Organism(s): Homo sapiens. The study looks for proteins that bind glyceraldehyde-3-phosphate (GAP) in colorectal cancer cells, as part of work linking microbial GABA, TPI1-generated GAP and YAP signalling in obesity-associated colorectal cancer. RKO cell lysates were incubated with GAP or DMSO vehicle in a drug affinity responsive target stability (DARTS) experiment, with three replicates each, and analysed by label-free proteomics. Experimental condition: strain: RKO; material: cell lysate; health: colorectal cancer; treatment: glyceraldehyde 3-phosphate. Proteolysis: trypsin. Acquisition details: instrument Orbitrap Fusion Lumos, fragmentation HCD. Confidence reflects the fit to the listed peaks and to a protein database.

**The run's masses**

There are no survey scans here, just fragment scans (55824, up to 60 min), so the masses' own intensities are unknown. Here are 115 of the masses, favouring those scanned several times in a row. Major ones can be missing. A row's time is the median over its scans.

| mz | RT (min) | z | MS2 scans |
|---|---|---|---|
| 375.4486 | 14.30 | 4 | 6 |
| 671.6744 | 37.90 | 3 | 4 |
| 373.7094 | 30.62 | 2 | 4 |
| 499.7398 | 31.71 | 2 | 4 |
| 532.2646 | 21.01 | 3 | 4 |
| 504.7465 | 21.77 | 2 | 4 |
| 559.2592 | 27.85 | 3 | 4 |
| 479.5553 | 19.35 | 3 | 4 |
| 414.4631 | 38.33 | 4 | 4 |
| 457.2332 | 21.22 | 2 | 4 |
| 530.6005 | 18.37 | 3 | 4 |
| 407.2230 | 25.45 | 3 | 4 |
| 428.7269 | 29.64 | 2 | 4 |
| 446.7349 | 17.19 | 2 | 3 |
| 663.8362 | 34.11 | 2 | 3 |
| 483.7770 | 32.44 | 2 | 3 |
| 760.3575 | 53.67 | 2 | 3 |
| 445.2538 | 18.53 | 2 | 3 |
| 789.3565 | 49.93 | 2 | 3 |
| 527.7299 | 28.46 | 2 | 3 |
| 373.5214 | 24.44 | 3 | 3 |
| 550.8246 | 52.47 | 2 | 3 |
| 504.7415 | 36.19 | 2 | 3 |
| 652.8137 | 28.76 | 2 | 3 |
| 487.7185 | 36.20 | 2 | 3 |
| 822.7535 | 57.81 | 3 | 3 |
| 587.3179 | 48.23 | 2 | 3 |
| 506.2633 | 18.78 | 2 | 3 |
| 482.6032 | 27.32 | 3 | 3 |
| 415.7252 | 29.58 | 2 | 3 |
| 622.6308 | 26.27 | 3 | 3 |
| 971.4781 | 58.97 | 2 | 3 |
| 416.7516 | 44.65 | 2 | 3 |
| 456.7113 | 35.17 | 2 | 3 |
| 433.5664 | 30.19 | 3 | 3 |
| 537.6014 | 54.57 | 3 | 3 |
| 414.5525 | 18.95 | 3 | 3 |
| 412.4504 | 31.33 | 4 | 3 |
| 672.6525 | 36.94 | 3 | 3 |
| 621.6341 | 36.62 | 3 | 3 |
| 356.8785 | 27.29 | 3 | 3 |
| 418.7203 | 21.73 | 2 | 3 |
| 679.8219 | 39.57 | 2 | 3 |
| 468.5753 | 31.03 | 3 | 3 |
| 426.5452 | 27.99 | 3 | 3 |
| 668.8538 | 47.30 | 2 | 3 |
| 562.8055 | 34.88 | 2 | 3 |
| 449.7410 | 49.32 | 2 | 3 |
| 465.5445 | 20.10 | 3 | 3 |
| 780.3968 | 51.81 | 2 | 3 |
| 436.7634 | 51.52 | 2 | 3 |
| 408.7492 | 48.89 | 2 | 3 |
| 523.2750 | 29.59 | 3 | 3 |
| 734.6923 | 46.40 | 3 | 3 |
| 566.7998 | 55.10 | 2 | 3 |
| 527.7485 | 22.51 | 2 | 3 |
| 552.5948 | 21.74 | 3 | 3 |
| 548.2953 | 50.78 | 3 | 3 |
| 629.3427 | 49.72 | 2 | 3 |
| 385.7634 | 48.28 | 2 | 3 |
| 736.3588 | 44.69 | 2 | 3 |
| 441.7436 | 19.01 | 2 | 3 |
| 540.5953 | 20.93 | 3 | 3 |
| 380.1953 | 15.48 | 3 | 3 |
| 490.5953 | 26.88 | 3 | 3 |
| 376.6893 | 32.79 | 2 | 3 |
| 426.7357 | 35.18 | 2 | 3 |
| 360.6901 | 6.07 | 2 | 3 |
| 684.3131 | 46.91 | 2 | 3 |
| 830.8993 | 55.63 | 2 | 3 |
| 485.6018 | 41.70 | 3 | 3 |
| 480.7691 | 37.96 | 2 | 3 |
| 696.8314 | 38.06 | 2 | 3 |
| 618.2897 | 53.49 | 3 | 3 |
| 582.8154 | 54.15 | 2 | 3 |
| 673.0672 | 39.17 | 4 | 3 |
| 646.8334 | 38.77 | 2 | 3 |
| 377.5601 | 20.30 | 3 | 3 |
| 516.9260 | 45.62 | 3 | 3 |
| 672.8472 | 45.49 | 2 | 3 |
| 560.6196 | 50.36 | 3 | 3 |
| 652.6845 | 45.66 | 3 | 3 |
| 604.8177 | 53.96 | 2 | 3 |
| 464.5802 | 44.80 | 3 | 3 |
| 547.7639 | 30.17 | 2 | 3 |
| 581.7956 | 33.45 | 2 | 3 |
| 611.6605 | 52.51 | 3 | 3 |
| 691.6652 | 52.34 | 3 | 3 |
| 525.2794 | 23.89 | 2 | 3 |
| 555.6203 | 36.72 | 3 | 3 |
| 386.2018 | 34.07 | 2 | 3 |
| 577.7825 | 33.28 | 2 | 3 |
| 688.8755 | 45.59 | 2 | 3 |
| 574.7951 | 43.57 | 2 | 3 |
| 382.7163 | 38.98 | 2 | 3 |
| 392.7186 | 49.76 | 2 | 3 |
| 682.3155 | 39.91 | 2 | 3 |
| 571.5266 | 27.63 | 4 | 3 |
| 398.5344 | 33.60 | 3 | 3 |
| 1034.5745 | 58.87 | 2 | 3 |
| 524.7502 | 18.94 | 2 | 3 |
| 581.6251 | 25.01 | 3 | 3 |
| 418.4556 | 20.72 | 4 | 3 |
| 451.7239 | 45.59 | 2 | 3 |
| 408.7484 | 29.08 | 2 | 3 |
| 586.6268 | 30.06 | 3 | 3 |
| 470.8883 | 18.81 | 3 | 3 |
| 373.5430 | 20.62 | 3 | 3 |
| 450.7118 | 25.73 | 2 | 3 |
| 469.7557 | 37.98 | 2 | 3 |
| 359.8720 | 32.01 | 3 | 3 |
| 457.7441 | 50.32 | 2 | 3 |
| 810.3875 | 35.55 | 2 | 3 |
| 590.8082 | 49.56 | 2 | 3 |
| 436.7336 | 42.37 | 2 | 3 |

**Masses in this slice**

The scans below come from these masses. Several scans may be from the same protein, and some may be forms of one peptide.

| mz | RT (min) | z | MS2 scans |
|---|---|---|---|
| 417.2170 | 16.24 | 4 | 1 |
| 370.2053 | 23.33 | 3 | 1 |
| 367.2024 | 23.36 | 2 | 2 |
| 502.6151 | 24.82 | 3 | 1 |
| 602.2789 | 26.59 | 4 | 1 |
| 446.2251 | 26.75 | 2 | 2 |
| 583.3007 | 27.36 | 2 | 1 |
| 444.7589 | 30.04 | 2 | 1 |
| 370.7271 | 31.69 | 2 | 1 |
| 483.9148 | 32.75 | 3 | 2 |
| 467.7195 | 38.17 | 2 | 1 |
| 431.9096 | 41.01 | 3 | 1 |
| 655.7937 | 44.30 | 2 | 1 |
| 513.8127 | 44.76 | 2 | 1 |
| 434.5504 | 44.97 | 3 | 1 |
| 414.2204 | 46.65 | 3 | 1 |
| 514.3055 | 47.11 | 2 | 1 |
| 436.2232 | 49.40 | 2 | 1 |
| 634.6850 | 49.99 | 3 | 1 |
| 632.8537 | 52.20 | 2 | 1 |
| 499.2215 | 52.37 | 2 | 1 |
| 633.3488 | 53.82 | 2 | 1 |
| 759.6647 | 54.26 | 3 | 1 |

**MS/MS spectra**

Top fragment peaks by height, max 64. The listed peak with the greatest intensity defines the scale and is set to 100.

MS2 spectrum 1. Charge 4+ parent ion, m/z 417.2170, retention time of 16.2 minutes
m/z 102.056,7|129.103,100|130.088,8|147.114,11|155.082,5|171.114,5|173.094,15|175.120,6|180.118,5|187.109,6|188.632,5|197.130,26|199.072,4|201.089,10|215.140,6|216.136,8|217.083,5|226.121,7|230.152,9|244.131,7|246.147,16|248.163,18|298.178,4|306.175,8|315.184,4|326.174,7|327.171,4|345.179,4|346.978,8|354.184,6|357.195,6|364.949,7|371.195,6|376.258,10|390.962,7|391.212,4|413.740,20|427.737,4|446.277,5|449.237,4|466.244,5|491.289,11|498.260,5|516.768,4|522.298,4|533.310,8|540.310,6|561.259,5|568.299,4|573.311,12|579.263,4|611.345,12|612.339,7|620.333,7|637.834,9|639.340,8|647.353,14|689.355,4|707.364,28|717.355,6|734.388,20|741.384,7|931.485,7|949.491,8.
Annotated peaks: 147.114 = y1, 248.163 = y2, 376.258 = y3, 188.632 = y3++, 491.289 = y4, 246.147 = y4++, 620.333 = y5, 707.364 = y6, 354.184 = y6++, 949.491 = y8, 216.136 = b2, 129.103 = y1-H2O, 130.088 = y1-NH3, 230.152 = y2-H2O, 180.118 = y3-NH3++, 689.355 = y6-H2O, 345.179 = y6-H2O++, 931.485 = y8-H2O, 466.244 = y8-H2O++, 102.056 = imm(E)
Likeliest peptide: SKAELM(cam)EISEDKTK
Assignment confidence: weak
Other candidates: SKAE(cam)LMEISEDKTK - very weak
The site of the modification is ambiguous.
Source protein: Lupus La protein (SSB, P05455), if the peptide is right

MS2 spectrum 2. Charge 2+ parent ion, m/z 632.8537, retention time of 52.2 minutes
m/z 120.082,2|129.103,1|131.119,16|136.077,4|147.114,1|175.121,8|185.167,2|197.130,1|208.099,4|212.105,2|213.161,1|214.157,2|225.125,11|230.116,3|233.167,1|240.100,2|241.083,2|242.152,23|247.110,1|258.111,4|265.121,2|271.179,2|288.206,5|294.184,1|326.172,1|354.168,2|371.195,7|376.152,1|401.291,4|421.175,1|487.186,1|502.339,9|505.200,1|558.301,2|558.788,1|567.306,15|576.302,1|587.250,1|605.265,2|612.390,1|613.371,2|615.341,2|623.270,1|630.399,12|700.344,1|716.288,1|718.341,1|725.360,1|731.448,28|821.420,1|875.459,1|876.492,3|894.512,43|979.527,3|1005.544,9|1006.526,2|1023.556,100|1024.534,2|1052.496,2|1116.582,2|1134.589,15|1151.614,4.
Annotated peaks: 175.121 = y1, 288.206 = y2, 401.291 = y3, 502.339 = y4, 630.399 = y5, 731.448 = y6, 894.512 = y7, 1023.556 = y8, 1151.614 = y9, 242.152 = b2, 371.195 = b3, 271.179 = y2-NH3, 612.390 = y5-H2O, 613.371 = y5-NH3, 1005.544 = y8-H2O, 1006.526 = y8-NH3, 1134.589 = y9-NH3, 567.306 = y9-H2O++, 225.125 = b2-NH3, 354.168 = b3-NH3, 214.157 = a2, 212.105 = int TQ-H2O, 230.116 = int TQ, 240.100 = int QE-H2O, 247.110 = int YT-H2O, 258.111 = int QE, 265.121 = int YT, 421.175 = int QEY, 136.077 = imm(Y)
Likeliest peptide: LQEYTQTILR
Assignment confidence: very strong
Source protein: Calretinin (CALB2, P22676)

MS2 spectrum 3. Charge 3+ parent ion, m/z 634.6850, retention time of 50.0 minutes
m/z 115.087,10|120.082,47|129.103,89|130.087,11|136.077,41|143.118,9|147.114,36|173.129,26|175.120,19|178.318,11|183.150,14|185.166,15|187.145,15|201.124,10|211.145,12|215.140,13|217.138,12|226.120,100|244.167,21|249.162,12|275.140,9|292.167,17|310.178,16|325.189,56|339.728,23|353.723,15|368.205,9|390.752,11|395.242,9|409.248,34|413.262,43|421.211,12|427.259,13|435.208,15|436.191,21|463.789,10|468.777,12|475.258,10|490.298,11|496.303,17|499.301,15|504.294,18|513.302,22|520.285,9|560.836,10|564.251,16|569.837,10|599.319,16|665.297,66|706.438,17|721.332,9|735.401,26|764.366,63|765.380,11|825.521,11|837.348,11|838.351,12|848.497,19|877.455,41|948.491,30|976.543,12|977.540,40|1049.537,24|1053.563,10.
Annotated peaks: 147.114 = y1, 436.191 = y3, 564.251 = y4, 665.297 = y5, 764.366 = y6, 877.455 = y7, 948.491 = y8, 1049.537 = y9, 368.205 = b3, 496.303 = b4, 706.438 = b6, 353.723 = b6++, 427.259 = b7++, 513.302 = b9++, 569.837 = b10++, 129.103 = y1-H2O, 130.087 = y1-NH3, 468.777 = b8-H2O++, 504.294 = b9-H2O++, 560.836 = b10-H2O++, 120.082 = imm(F)
Likeliest peptide: RPNKPLFTALVTQC(cam)Q(deam)K
Assignment confidence: moderate
Other candidates: RPNKPLFTALVTQ(deam)C(cam)QK - very weak
The site of the modification is ambiguous.
Source protein: NAD(P)H-hydrate epimerase (NAXE, Q8NCW5)

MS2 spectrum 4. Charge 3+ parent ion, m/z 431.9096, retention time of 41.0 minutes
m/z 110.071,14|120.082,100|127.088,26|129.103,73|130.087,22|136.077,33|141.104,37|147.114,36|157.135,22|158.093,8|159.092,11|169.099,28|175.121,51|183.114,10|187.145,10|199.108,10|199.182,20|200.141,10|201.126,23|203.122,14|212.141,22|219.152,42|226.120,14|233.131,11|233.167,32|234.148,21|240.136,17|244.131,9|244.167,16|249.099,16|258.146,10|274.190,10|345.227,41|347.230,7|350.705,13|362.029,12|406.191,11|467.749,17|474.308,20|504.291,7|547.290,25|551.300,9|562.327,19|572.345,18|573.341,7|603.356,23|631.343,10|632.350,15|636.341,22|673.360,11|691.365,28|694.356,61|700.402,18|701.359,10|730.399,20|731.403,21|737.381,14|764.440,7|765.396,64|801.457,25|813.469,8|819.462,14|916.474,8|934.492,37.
Annotated peaks: 147.114 = y1, 234.148 = y2, 347.230 = y3, 562.327 = y5, 691.365 = y6, 819.462 = y7, 934.492 = y8, 467.749 = y8++, 603.356 = b5, 129.103 = y1-H2O, 130.087 = y1-NH3, 673.360 = y6-H2O, 801.457 = y7-H2O, 916.474 = y8-H2O, 219.152 = a2, 120.082 = imm(F)
Likeliest peptide: VFIDKQ(deam)TNLSK
Assignment confidence: strong
Source protein: CUGBP Elav-like family member 1 (CELF1, Q92879) (or a close relative)

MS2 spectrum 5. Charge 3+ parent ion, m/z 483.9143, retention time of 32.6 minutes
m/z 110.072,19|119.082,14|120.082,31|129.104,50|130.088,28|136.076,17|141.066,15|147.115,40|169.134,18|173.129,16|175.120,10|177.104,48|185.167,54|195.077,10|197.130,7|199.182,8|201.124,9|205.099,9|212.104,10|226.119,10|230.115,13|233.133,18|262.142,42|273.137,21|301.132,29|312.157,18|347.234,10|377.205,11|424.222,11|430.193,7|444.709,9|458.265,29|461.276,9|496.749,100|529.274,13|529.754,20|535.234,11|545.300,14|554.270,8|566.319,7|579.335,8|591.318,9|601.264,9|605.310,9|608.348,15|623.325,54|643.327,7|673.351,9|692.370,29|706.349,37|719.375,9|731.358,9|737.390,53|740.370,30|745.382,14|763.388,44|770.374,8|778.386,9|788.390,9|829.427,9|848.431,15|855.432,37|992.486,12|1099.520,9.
Annotated peaks: no assignments
Likeliest peptide: no peptide assigned

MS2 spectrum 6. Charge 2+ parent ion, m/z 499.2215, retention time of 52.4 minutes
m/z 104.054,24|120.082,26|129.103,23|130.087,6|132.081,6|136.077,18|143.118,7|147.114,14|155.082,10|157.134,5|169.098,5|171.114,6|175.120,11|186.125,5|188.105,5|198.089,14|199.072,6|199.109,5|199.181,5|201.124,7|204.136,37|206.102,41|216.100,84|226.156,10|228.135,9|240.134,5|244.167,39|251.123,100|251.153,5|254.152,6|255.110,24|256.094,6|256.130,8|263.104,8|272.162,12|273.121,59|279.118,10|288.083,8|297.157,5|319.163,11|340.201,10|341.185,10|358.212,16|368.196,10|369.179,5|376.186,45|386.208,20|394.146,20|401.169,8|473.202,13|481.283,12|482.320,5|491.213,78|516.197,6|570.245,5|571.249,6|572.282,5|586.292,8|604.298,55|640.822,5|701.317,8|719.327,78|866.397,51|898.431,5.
Annotated peaks: 147.114 = y1, 204.136 = y2, 319.163 = y3, 376.186 = y4, 491.213 = y5, 604.298 = y6, 719.327 = y7, 866.397 = y8, 279.118 = b2, 394.146 = b3, 129.103 = y1-H2O, 130.087 = y1-NH3, 186.125 = y2-H2O, 473.202 = y5-H2O, 586.292 = y6-H2O, 701.317 = y7-H2O, 251.123 = a2, 263.104 = int FD, 288.083 = int N(deam)GD, 401.169 = int DLN(deam)G, 104.054 = imm(M), 120.082 = imm(F)
Likeliest peptide: MFDLN(deam)GDGK
Assignment confidence: very strong
Source protein: Calretinin (CALB2, P22676)

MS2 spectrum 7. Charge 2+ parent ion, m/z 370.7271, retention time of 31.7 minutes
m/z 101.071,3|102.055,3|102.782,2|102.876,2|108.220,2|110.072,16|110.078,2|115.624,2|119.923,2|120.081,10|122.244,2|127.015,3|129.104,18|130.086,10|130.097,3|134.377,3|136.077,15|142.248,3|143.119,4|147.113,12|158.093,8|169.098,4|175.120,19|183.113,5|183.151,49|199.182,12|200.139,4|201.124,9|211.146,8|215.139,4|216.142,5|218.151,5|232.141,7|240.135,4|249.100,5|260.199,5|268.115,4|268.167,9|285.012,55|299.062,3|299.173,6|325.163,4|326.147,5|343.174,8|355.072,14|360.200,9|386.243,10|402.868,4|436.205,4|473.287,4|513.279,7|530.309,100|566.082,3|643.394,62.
Annotated peaks: 175.120 = y1, 232.141 = y2, 360.200 = y3, 473.287 = y4, 530.309 = y5, 643.394 = y6, 211.146 = b2, 268.167 = b3, 158.093 = y1-NH3, 343.174 = y3-NH3, 513.279 = y5-NH3, 183.151 = a2, 299.173 = int GIQ, 101.071 = imm(Q)
Likeliest peptide: PLGIQGR
Assignment confidence: weak
Other candidates: PIGIQGR - weak
I/L variants: identical fragment masses.
Source protein: Alpha-N-acetylgalactosaminidase (NAGA, P17050) (or a close relative)

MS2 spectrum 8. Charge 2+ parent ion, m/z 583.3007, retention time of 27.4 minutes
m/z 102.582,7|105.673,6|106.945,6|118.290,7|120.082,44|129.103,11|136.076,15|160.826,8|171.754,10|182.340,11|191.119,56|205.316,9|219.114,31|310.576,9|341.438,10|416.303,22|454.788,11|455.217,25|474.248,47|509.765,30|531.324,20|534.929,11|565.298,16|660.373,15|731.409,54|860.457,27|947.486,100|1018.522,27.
Annotated peaks: 416.303 = y3, 531.324 = y4, 660.373 = y5, 731.409 = y6, 860.457 = y7, 947.486 = y8, 474.248 = y8++, 1018.522 = y9, 509.765 = y9++, 219.114 = b2, 191.119 = a2, 120.082 = imm(F)
Likeliest peptide: FASEAEDKIR
Assignment confidence: very strong
Source protein: Leucine--tRNA ligase, cytoplasmic (LARS1, Q9P2J5)

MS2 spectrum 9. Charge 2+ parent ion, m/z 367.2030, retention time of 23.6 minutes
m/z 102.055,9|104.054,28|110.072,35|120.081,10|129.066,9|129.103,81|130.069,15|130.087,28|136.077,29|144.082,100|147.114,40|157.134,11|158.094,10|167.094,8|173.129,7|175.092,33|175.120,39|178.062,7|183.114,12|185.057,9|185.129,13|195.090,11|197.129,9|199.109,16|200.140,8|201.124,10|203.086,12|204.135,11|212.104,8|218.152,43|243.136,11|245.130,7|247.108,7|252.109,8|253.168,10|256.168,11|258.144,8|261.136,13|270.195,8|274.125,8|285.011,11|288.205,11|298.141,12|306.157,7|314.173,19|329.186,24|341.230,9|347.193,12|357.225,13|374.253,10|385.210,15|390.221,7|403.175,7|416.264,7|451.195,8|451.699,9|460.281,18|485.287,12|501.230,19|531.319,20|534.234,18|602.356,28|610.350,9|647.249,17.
Annotated peaks: 147.114 = y1, 218.152 = y2, 347.193 = y3, 460.281 = y4, 531.319 = y5, 602.356 = y6, 203.086 = b2, 274.125 = b3, 129.103 = y1-H2O, 130.087 = y1-NH3, 200.140 = y2-H2O, 201.124 = y2-NH3, 329.186 = y3-H2O, 175.092 = a2, 256.168 = int AAL, 314.173 = int ALE, 385.210 = int AALE, 102.055 = imm(E), 104.054 = imm(M)
Likeliest peptide: MAALEAK
Assignment confidence: very strong
Source protein: Lupus La protein (SSB, P05455)

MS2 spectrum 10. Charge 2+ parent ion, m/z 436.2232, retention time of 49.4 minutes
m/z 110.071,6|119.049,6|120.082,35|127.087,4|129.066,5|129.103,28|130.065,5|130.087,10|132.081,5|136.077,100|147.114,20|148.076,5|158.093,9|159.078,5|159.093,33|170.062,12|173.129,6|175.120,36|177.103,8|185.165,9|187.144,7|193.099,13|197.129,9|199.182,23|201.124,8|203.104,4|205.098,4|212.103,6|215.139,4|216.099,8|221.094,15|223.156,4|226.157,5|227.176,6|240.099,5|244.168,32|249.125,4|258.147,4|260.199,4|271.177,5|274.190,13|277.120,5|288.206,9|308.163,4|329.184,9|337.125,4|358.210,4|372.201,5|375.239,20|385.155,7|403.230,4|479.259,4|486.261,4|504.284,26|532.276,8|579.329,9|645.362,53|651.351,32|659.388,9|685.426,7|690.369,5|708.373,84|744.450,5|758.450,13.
Annotated peaks: 175.120 = y1, 288.206 = y2, 375.239 = y3, 504.284 = y4, 651.351 = y5, 708.373 = y6, 221.094 = b2, 158.093 = y1-NH3, 271.177 = y2-NH3, 358.210 = y3-NH3, 690.369 = y6-H2O, 193.099 = a2, 173.129 = int SL-CO, 177.103 = int GF-CO, 201.124 = int SL, 205.098 = int GF, 249.125 = int FQ(deam)-CO, 277.120 = int FQ(deam), 120.082 = imm(F), 136.077 = imm(Y)
Likeliest peptide: YGFQ(deam)SLR
Assignment confidence: very strong
Source protein: Prenylcysteine oxidase 1 (PCYOX1, Q9UHG3)

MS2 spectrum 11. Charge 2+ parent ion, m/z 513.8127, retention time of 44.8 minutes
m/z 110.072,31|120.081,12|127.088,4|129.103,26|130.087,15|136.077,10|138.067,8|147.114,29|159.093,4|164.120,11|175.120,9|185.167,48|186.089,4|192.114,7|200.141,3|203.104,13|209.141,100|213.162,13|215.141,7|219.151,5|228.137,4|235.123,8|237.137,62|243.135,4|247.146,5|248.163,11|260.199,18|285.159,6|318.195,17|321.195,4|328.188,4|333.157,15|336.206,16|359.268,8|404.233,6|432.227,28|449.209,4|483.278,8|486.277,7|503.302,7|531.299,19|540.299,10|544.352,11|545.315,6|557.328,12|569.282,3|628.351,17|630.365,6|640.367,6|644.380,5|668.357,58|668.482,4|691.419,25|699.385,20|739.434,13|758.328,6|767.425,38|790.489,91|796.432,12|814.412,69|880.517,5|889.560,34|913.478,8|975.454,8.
Annotated peaks: 147.114 = y1, 260.199 = y2, 359.268 = y3, 544.352 = y5, 691.419 = y6, 790.489 = y7, 889.560 = y8, 237.137 = b2, 336.206 = b3, 483.278 = b4, 540.299 = b5, 668.357 = b6, 767.425 = b7, 880.517 = b8, 129.103 = y1-H2O, 130.087 = y1-NH3, 318.195 = b3-H2O, 209.141 = a2, 640.367 = a6, 739.434 = a7, 185.167 = int VI-CO, 186.089 = int GQ, 200.141 = int QV-CO, 213.162 = int VI, 219.151 = int VF-CO, 228.137 = int QV, 247.146 = int VF, 285.159 = int GQV, 333.157 = int FGQ, 432.227 = int VFGQ, 110.072 = imm(H), 120.081 = imm(F)
Likeliest peptide: HVVFGQVIK
Assignment confidence: very strong
Source protein: Peptidyl-prolyl cis-trans isomerase D (PPID, Q08752)

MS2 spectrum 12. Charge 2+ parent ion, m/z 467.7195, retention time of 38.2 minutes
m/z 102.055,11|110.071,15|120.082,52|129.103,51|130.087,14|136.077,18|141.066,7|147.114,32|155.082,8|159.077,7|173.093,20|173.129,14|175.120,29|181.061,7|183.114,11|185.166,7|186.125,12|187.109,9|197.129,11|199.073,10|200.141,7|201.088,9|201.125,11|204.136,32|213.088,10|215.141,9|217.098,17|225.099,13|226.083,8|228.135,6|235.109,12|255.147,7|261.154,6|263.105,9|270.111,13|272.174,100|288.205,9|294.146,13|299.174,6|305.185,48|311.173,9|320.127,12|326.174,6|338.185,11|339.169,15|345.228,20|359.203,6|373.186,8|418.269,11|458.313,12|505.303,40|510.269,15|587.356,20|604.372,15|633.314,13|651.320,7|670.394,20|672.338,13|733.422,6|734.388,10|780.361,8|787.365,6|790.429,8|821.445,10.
Annotated peaks: 175.120 = y1, 272.174 = y2, 672.338 = y6, 787.365 = y7, 263.105 = b2, 320.127 = b3, 255.147 = y2-NH3, 235.109 = a2, 120.082 = imm(F)
Likeliest peptide: FDGVQ(deam)DPR
Assignment confidence: strong
Source protein: Membrane-associated progesterone receptor component 1 (PGRMC1, O00264)

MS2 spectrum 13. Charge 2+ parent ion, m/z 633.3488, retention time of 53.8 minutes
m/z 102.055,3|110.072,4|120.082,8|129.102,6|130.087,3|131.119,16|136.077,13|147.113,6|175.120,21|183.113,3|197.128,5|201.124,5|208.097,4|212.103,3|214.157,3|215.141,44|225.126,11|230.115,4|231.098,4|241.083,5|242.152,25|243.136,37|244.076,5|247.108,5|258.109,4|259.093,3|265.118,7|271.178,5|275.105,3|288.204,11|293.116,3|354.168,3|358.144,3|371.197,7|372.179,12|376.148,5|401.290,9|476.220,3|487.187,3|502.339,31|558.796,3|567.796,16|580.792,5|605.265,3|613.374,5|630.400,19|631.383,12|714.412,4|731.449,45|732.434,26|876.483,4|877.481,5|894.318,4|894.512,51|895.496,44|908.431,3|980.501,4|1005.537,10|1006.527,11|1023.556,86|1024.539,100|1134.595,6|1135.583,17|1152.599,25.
Against scan 2, the neutral mass is about 0.99 Da heavier. The peaks in common include scan 2's y1, y2, y3, y4, y5, y6, y7 and y8. Shifted by that mass: scan 2's b2 to 243.136, b3 to 372.179, y9 to 1152.599.
Annotated peaks: 175.120 = y1, 288.204 = y2, 401.290 = y3, 502.339 = y4, 630.400 = y5, 731.449 = y6, 894.512 = y7, 1023.556 = y8, 1152.599 = y9, 243.136 = b2, 372.179 = b3, 271.178 = y2-NH3, 613.374 = y5-NH3, 877.481 = y7-NH3, 1005.537 = y8-H2O, 1006.527 = y8-NH3, 1134.595 = y9-H2O, 1135.583 = y9-NH3, 567.796 = y9-H2O++, 225.126 = b2-H2O, 354.168 = b3-H2O, 215.141 = a2, 212.103 = int TQ-H2O, 230.115 = int TQ, 231.098 = int Q(deam)E-CO, 241.083 = int Q(deam)E-H2O, 247.108 = int YT-H2O, 259.093 = int Q(deam)E, 265.118 = int YT, 275.105 = int EY-H2O, 293.116 = int EY, 102.055 = imm(E), 136.077 = imm(Y)
Likeliest peptide: LQ(deam)EYTQTILR
Assignment confidence: strong
Other candidates: LQEYTQ(deam)TILR - very weak
The site of the modification is ambiguous.
Source protein: Calretinin (CALB2, P22676)

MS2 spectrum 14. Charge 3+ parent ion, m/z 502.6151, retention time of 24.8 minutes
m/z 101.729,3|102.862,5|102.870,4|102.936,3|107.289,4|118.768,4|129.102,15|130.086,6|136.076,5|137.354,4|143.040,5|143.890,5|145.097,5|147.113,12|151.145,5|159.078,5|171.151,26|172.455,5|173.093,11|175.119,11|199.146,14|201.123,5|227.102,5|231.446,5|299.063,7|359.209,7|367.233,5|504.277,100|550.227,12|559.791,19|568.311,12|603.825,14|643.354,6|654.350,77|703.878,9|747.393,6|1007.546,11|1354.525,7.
Annotated peaks: 175.119 = y1, 359.209 = y3, 1007.546 = y10, 504.277 = y10++, 568.311 = y11++, 603.825 = y12++, 654.350 = y13++, 703.878 = y14++, 199.146 = b2, 559.791 = y11-NH3++, 171.151 = a2, 145.097 = int TA-CO, 173.093 = int TA, 201.123 = int VT
Likeliest peptide: VVTAQPGSGPPRPSR
Assignment confidence: very strong
Source protein: Monocarboxylate transporter 4 (SLC16A3, O15427)

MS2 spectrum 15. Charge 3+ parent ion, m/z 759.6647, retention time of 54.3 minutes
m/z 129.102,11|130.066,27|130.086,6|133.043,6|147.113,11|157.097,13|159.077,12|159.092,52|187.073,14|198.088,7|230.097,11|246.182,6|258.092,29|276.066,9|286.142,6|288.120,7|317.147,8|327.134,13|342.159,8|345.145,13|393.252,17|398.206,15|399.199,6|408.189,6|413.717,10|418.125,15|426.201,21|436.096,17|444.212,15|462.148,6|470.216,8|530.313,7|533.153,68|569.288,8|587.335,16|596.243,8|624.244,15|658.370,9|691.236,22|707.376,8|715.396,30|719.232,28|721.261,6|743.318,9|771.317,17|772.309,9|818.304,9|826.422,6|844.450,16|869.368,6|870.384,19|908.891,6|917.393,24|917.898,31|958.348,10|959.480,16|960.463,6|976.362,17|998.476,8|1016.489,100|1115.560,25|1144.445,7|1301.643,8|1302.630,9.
Annotated peaks: 147.113 = y1, 246.182 = y2, 393.252 = y3, 530.313 = y4, 587.335 = y5, 658.370 = y6, 715.396 = y7, 844.450 = y8, 959.480 = y9, 1016.489 = y10, 1115.560 = y11, 1301.643 = y12, 917.393 = y16++, 157.097 = b2, 444.212 = b5, 976.362 = b9, 130.086 = y1-NH3, 826.422 = y8-H2O, 413.717 = y8-H2O++, 998.476 = y10-H2O, 908.891 = y16-NH3++, 426.201 = b5-H2O, 958.348 = b9-H2O, 1144.445 = b10-H2O, 129.102 = a2, 159.077 = int GT, 187.073 = int GE, 230.097 = int PC(cam)-CO, 258.092 = int PC(cam), 276.066 = int C(cam)D, 288.120 = int TGE, 342.159 = int GHF, 345.145 = int GTGE, 418.125 = int PC(cam)C(cam), 436.096 = int C(cam)C(cam)D, 462.148 = int C(cam)DW, 533.153 = int PC(cam)C(cam)D, 719.232 = int PC(cam)C(cam)DW, 818.304 = int PC(cam)C(cam)DWV, 133.043 = imm(C(cam)), 159.092 = imm(W), 917.898 = y16++ 13C
Likeliest peptide: VGTGEPC(cam)C(cam)DWVGDEGAGHFVK
Assignment confidence: very strong
Source protein: 6-phosphogluconate dehydrogenase, decarboxylating (PGD, P52209)

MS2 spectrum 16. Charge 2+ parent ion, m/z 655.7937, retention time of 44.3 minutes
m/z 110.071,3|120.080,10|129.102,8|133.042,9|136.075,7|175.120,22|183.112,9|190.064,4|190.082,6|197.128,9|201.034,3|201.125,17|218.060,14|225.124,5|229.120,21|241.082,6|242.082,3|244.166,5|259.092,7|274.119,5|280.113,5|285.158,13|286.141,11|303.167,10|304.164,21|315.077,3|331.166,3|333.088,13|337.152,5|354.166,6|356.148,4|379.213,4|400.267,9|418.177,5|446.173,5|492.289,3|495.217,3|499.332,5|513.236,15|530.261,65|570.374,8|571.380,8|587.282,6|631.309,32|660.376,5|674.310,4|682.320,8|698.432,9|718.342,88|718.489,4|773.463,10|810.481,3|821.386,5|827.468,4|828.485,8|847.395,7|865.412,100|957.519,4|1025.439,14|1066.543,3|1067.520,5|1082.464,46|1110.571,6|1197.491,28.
Annotated peaks: 175.120 = y1, 304.164 = y2, 530.261 = y4, 631.309 = y5, 718.342 = y6, 865.412 = y7, 1025.439 = y8, 1082.464 = y9, 1197.491 = y10, 229.120 = b2, 286.141 = b3, 446.173 = b4, 513.236 = y4-NH3, 847.395 = y7-H2O, 201.125 = a2, 418.177 = a4, 190.064 = int GC(cam)-CO, 218.060 = int GC(cam), 241.082 = int EE-H2O, 259.092 = int EE, 333.088 = int DGC(cam), 356.148 = int PEE, 120.080 = imm(F), 133.042 = imm(C(cam))
Likeliest peptide: LDGC(cam)FSTPEER
Assignment confidence: very strong
Source protein: Alpha-N-acetylgalactosaminidase (NAGA, P17050)

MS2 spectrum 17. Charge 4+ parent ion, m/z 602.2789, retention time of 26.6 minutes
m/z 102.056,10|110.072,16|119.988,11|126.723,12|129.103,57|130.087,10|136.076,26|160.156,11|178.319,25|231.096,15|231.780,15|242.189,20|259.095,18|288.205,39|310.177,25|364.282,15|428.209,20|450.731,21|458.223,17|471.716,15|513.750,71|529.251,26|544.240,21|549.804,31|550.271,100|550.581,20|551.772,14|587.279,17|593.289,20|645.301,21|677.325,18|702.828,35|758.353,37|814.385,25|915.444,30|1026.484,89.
Annotated peaks: 310.177 = y2, 677.325 = y5, 814.385 = y6, 915.444 = y7, 458.223 = y7++, 645.301 = y11++, 702.828 = y12++, 242.189 = b2, 758.353 = b6, 428.209 = b7++, 129.103 = y1-H2O, 130.087 = y1-NH3, 102.056 = imm(E), 110.072 = imm(H), 136.076 = imm(Y)
Likeliest peptide: LKEEEEPM(ox)DTSSVTHTEHYK
Assignment confidence: strong
Source protein: Heterogeneous nuclear ribonucleoprotein R (HNRNPR, O43390)

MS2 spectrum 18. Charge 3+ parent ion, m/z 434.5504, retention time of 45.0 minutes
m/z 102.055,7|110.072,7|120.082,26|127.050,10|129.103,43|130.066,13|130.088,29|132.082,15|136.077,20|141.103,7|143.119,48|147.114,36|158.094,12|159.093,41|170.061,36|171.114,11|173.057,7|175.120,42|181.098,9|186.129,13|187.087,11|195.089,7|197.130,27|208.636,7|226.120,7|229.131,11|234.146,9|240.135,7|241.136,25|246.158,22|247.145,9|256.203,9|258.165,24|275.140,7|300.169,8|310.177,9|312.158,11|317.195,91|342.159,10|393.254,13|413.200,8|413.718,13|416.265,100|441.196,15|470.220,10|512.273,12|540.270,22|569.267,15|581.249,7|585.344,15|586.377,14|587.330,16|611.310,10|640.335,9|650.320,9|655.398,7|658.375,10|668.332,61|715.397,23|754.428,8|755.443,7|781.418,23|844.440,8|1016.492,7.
Against scan 15, the neutral mass is about 975.34 Da lighter. Recurring here: scan 15's y1, y3, y6, y7, y8 and y10.
Annotated peaks: 147.114 = y1, 393.254 = y3, 197.130 = y3++, 658.375 = y6, 715.397 = y7, 844.440 = y8, 1016.492 = y10, 129.103 = y1-H2O, 130.088 = y1-NH3, 413.718 = y8-H2O++, 569.267 = b11-H2O++, 258.165 = a2, 342.159 = int GHF, 413.200 = int AGHF, 102.055 = imm(E), 110.072 = imm(H), 120.082 = imm(F), 159.093 = imm(W)
Likeliest peptide: WVGDEGAGHFVK
Assignment confidence: very strong
Source protein: 6-phosphogluconate dehydrogenase, decarboxylating (PGD, P52209)

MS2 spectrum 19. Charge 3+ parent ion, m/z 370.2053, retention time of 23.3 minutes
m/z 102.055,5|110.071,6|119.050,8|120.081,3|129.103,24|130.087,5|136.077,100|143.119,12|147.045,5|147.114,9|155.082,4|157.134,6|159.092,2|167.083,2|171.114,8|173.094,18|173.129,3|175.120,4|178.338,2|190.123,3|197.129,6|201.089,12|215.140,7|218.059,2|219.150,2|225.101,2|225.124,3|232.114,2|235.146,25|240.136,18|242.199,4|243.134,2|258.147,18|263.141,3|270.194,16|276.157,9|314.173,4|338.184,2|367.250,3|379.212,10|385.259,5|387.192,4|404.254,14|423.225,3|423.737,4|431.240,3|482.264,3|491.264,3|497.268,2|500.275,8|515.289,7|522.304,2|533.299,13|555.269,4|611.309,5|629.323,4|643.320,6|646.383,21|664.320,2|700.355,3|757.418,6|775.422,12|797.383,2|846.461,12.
Annotated peaks: 147.114 = y1, 276.157 = y2, 404.254 = y3, 533.299 = y4, 646.383 = y5, 775.422 = y6, 846.461 = y7, 423.737 = y7++, 263.141 = b2, 129.103 = y1-H2O, 130.087 = y1-NH3, 258.147 = y2-H2O, 515.289 = y4-H2O, 757.418 = y6-H2O, 379.212 = y6-H2O++, 235.146 = a2, 143.119 = int VA-CO, 171.114 = int VA, 173.094 = int AE-CO, 201.089 = int AE, 215.140 = int EI-CO, 225.124 = int EI-H2O, 243.134 = int EI, 314.173 = int AEI, 387.192 = int EKE, 500.275 = int EIEK, 102.055 = imm(E), 136.077 = imm(Y)
Likeliest peptide: YVAEIEKEK
Assignment confidence: very strong
Source protein: Proteasome subunit alpha type-7 (PSMA7, O14818)

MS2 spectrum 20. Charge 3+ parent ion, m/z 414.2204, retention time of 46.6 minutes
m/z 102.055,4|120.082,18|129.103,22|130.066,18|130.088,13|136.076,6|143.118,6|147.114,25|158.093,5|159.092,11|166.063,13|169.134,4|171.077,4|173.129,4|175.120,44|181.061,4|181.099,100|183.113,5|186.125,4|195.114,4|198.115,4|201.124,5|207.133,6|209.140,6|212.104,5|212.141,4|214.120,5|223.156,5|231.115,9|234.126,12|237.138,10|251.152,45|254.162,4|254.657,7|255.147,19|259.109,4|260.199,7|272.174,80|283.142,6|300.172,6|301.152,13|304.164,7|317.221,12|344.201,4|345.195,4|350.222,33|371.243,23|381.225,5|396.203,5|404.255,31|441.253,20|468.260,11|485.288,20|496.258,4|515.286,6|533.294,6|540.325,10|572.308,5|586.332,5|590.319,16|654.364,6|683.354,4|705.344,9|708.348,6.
Annotated peaks: 147.114 = y1, 260.199 = y2, 317.221 = y3, 404.255 = y4, 533.294 = y5, 590.319 = y6, 705.344 = y7, 251.152 = b2, 350.222 = b3, 708.348 = b6, 129.103 = y1-H2O, 130.088 = y1-NH3, 515.286 = y5-H2O, 572.308 = y6-H2O, 223.156 = a2, 102.055 = imm(E), 159.092 = imm(W)
Likeliest peptide: IHVWN(deam)GESGIK
Assignment confidence: very strong
Source protein: WD repeat-containing protein 82 (WDR82, Q6UXN9)

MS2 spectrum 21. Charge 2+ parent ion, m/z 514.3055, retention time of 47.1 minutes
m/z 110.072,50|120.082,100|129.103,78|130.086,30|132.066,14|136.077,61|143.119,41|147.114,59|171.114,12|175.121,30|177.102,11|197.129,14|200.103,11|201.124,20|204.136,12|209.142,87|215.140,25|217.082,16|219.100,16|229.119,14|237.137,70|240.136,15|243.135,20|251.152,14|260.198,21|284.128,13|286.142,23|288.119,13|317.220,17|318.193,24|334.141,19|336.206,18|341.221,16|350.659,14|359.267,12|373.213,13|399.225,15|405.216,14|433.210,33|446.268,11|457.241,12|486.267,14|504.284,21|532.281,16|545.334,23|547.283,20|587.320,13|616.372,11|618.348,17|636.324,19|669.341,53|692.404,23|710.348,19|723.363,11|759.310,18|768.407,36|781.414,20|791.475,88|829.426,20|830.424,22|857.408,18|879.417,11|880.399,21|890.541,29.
Against scan 11, the neutral mass is about 0.99 Da heavier. Shared peaks include that scan's b2, b3, y1, y2 and y3. Moved by the same mass: scan 11's b6 to 669.341, b7 to 768.407, y5 to 545.334, y6 to 692.404, y7 to 791.475.
Annotated peaks: 147.114 = y1, 260.198 = y2, 359.267 = y3, 545.334 = y5, 692.404 = y6, 791.475 = y7, 890.541 = y8, 237.137 = b2, 336.206 = b3, 669.341 = b6, 768.407 = b7, 129.103 = y1-H2O, 130.086 = y1-NH3, 318.193 = b3-H2O, 209.142 = a2, 201.124 = int Q(deam)V-CO, 229.119 = int Q(deam)V, 286.142 = int GQ(deam)V, 334.141 = int FGQ(deam), 399.225 = int GQ(deam)VI, 433.210 = int VFGQ(deam), 110.072 = imm(H), 120.082 = imm(F)
Likeliest peptide: HVVFGQ(deam)VIK
Assignment confidence: very strong
Source protein: Peptidyl-prolyl cis-trans isomerase D (PPID, Q08752)

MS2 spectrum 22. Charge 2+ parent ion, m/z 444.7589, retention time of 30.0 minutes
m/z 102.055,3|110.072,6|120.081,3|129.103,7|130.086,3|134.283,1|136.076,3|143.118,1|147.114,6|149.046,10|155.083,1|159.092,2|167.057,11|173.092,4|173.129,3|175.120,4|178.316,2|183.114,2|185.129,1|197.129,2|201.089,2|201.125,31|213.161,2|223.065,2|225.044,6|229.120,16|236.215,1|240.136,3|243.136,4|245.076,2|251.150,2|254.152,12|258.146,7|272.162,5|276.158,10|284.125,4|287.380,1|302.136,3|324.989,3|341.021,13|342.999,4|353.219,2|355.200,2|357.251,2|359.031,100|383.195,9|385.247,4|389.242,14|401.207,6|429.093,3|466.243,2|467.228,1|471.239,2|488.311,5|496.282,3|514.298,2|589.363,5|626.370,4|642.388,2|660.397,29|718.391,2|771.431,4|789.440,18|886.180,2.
Annotated peaks: 147.114 = y1, 276.158 = y2, 389.242 = y3, 488.311 = y4, 589.363 = y5, 660.397 = y6, 789.440 = y7, 229.120 = b2, 401.207 = b4, 129.103 = y1-H2O, 130.086 = y1-NH3, 258.146 = y2-H2O, 642.388 = y6-H2O, 771.431 = y7-H2O, 383.195 = b4-H2O, 201.125 = a2, 272.162 = a3, 284.125 = int EAT-H2O, 302.136 = int EAT, 385.247 = int ATVI, 102.055 = imm(E)
Likeliest peptide: VEATVIEK
Assignment confidence: very strong
Source protein: Large ribosomal subunit protein bL21m (MRPL21, Q7Z2W9)

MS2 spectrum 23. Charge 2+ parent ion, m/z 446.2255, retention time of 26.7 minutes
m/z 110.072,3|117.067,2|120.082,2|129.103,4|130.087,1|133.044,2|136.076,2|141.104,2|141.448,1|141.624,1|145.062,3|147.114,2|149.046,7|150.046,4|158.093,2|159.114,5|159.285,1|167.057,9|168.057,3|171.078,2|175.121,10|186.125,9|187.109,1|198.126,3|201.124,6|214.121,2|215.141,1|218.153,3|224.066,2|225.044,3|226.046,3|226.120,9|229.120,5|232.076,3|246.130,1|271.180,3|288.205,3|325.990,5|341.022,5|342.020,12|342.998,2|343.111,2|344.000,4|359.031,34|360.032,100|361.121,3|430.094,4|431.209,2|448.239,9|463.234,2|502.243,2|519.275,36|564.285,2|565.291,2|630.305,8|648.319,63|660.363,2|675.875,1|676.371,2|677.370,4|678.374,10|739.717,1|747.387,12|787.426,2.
Annotated peaks: 175.121 = y1, 288.205 = y2, 448.239 = y3, 519.275 = y4, 648.319 = y5, 747.387 = y6, 145.062 = b2, 158.093 = y1-NH3, 271.180 = y2-NH3, 431.209 = y3-NH3, 502.243 = y4-NH3, 630.305 = y5-H2O, 226.120 = b3-H2O, 117.067 = a2, 343.111 = int EAC(cam)-H2O, 361.121 = int EAC(cam), 133.044 = imm(C(cam))
Likeliest peptide: GSVEAC(cam)IR
Assignment confidence: very strong
Source protein: Inositol 1,4,5-trisphosphate-gated calcium channel ITPR3 (ITPR3, Q14573)

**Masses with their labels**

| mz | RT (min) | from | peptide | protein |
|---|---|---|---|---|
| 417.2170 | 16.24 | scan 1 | SKAELM(cam)EISEDKTK (uncertain) | SSB, if the peptide is right |
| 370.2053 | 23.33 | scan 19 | YVAEIEKEK | PSMA7 |
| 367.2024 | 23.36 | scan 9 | MAALEAK | SSB |
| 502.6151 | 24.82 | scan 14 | VVTAQPGSGPPRPSR | SLC16A3 |
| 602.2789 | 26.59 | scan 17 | LKEEEEPM(ox)DTSSVTHTEHYK | HNRNPR |
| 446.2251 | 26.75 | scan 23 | GSVEAC(cam)IR | ITPR3 |
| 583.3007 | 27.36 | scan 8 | FASEAEDKIR | LARS1 |
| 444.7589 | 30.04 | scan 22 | VEATVIEK | MRPL21 |
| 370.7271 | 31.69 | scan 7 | PLGIQGR (I or L uncertain) | NAGA (or a close relative) |
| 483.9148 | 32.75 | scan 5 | unknown | - |
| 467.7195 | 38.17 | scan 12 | FDGVQ(deam)DPR | PGRMC1 |
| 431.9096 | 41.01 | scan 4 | VFIDKQ(deam)TNLSK | CELF1 (or a close relative) |
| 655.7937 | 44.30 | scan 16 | LDGC(cam)FSTPEER | NAGA |
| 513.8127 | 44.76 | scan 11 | HVVFGQVIK | PPID |
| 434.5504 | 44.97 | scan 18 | WVGDEGAGHFVK | PGD |
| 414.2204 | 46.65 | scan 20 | IHVWN(deam)GESGIK | WDR82 |
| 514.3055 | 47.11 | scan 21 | HVVFGQ(deam)VIK | PPID |
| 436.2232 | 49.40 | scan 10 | YGFQ(deam)SLR | PCYOX1 |
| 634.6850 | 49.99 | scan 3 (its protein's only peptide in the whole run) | RPNKPLFTALVTQC(cam)Q(deam)K (site uncertain) | NAXE (rests on one peptide) |
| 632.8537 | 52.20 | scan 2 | LQEYTQTILR | CALB2 |
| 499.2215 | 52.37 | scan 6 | MFDLN(deam)GDGK | CALB2 |
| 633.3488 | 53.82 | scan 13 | LQ(deam)EYTQTILR (site uncertain) | CALB2 |
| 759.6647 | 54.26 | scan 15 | VGTGEPC(cam)C(cam)DWVGDEGAGHFVK | PGD |

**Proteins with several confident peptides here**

- Scans 2, 6 and 13: 2 peptides of Calretinin (CALB2, P22676). These scans cover residues 152-170 of its 271 residues.
- Scans 7 and 16: 2 peptides of Alpha-N-acetylgalactosaminidase (NAGA, P17050). These scans cover residues 155-165 and 309-315 of its 411 residues. 1 of the peptides could also come from a close relative.
- Scans 15 and 18: 2 peptides of 6-phosphogluconate dehydrogenase, decarboxylating (PGD, P52209). These scans cover residues 164-184 of its 483 residues.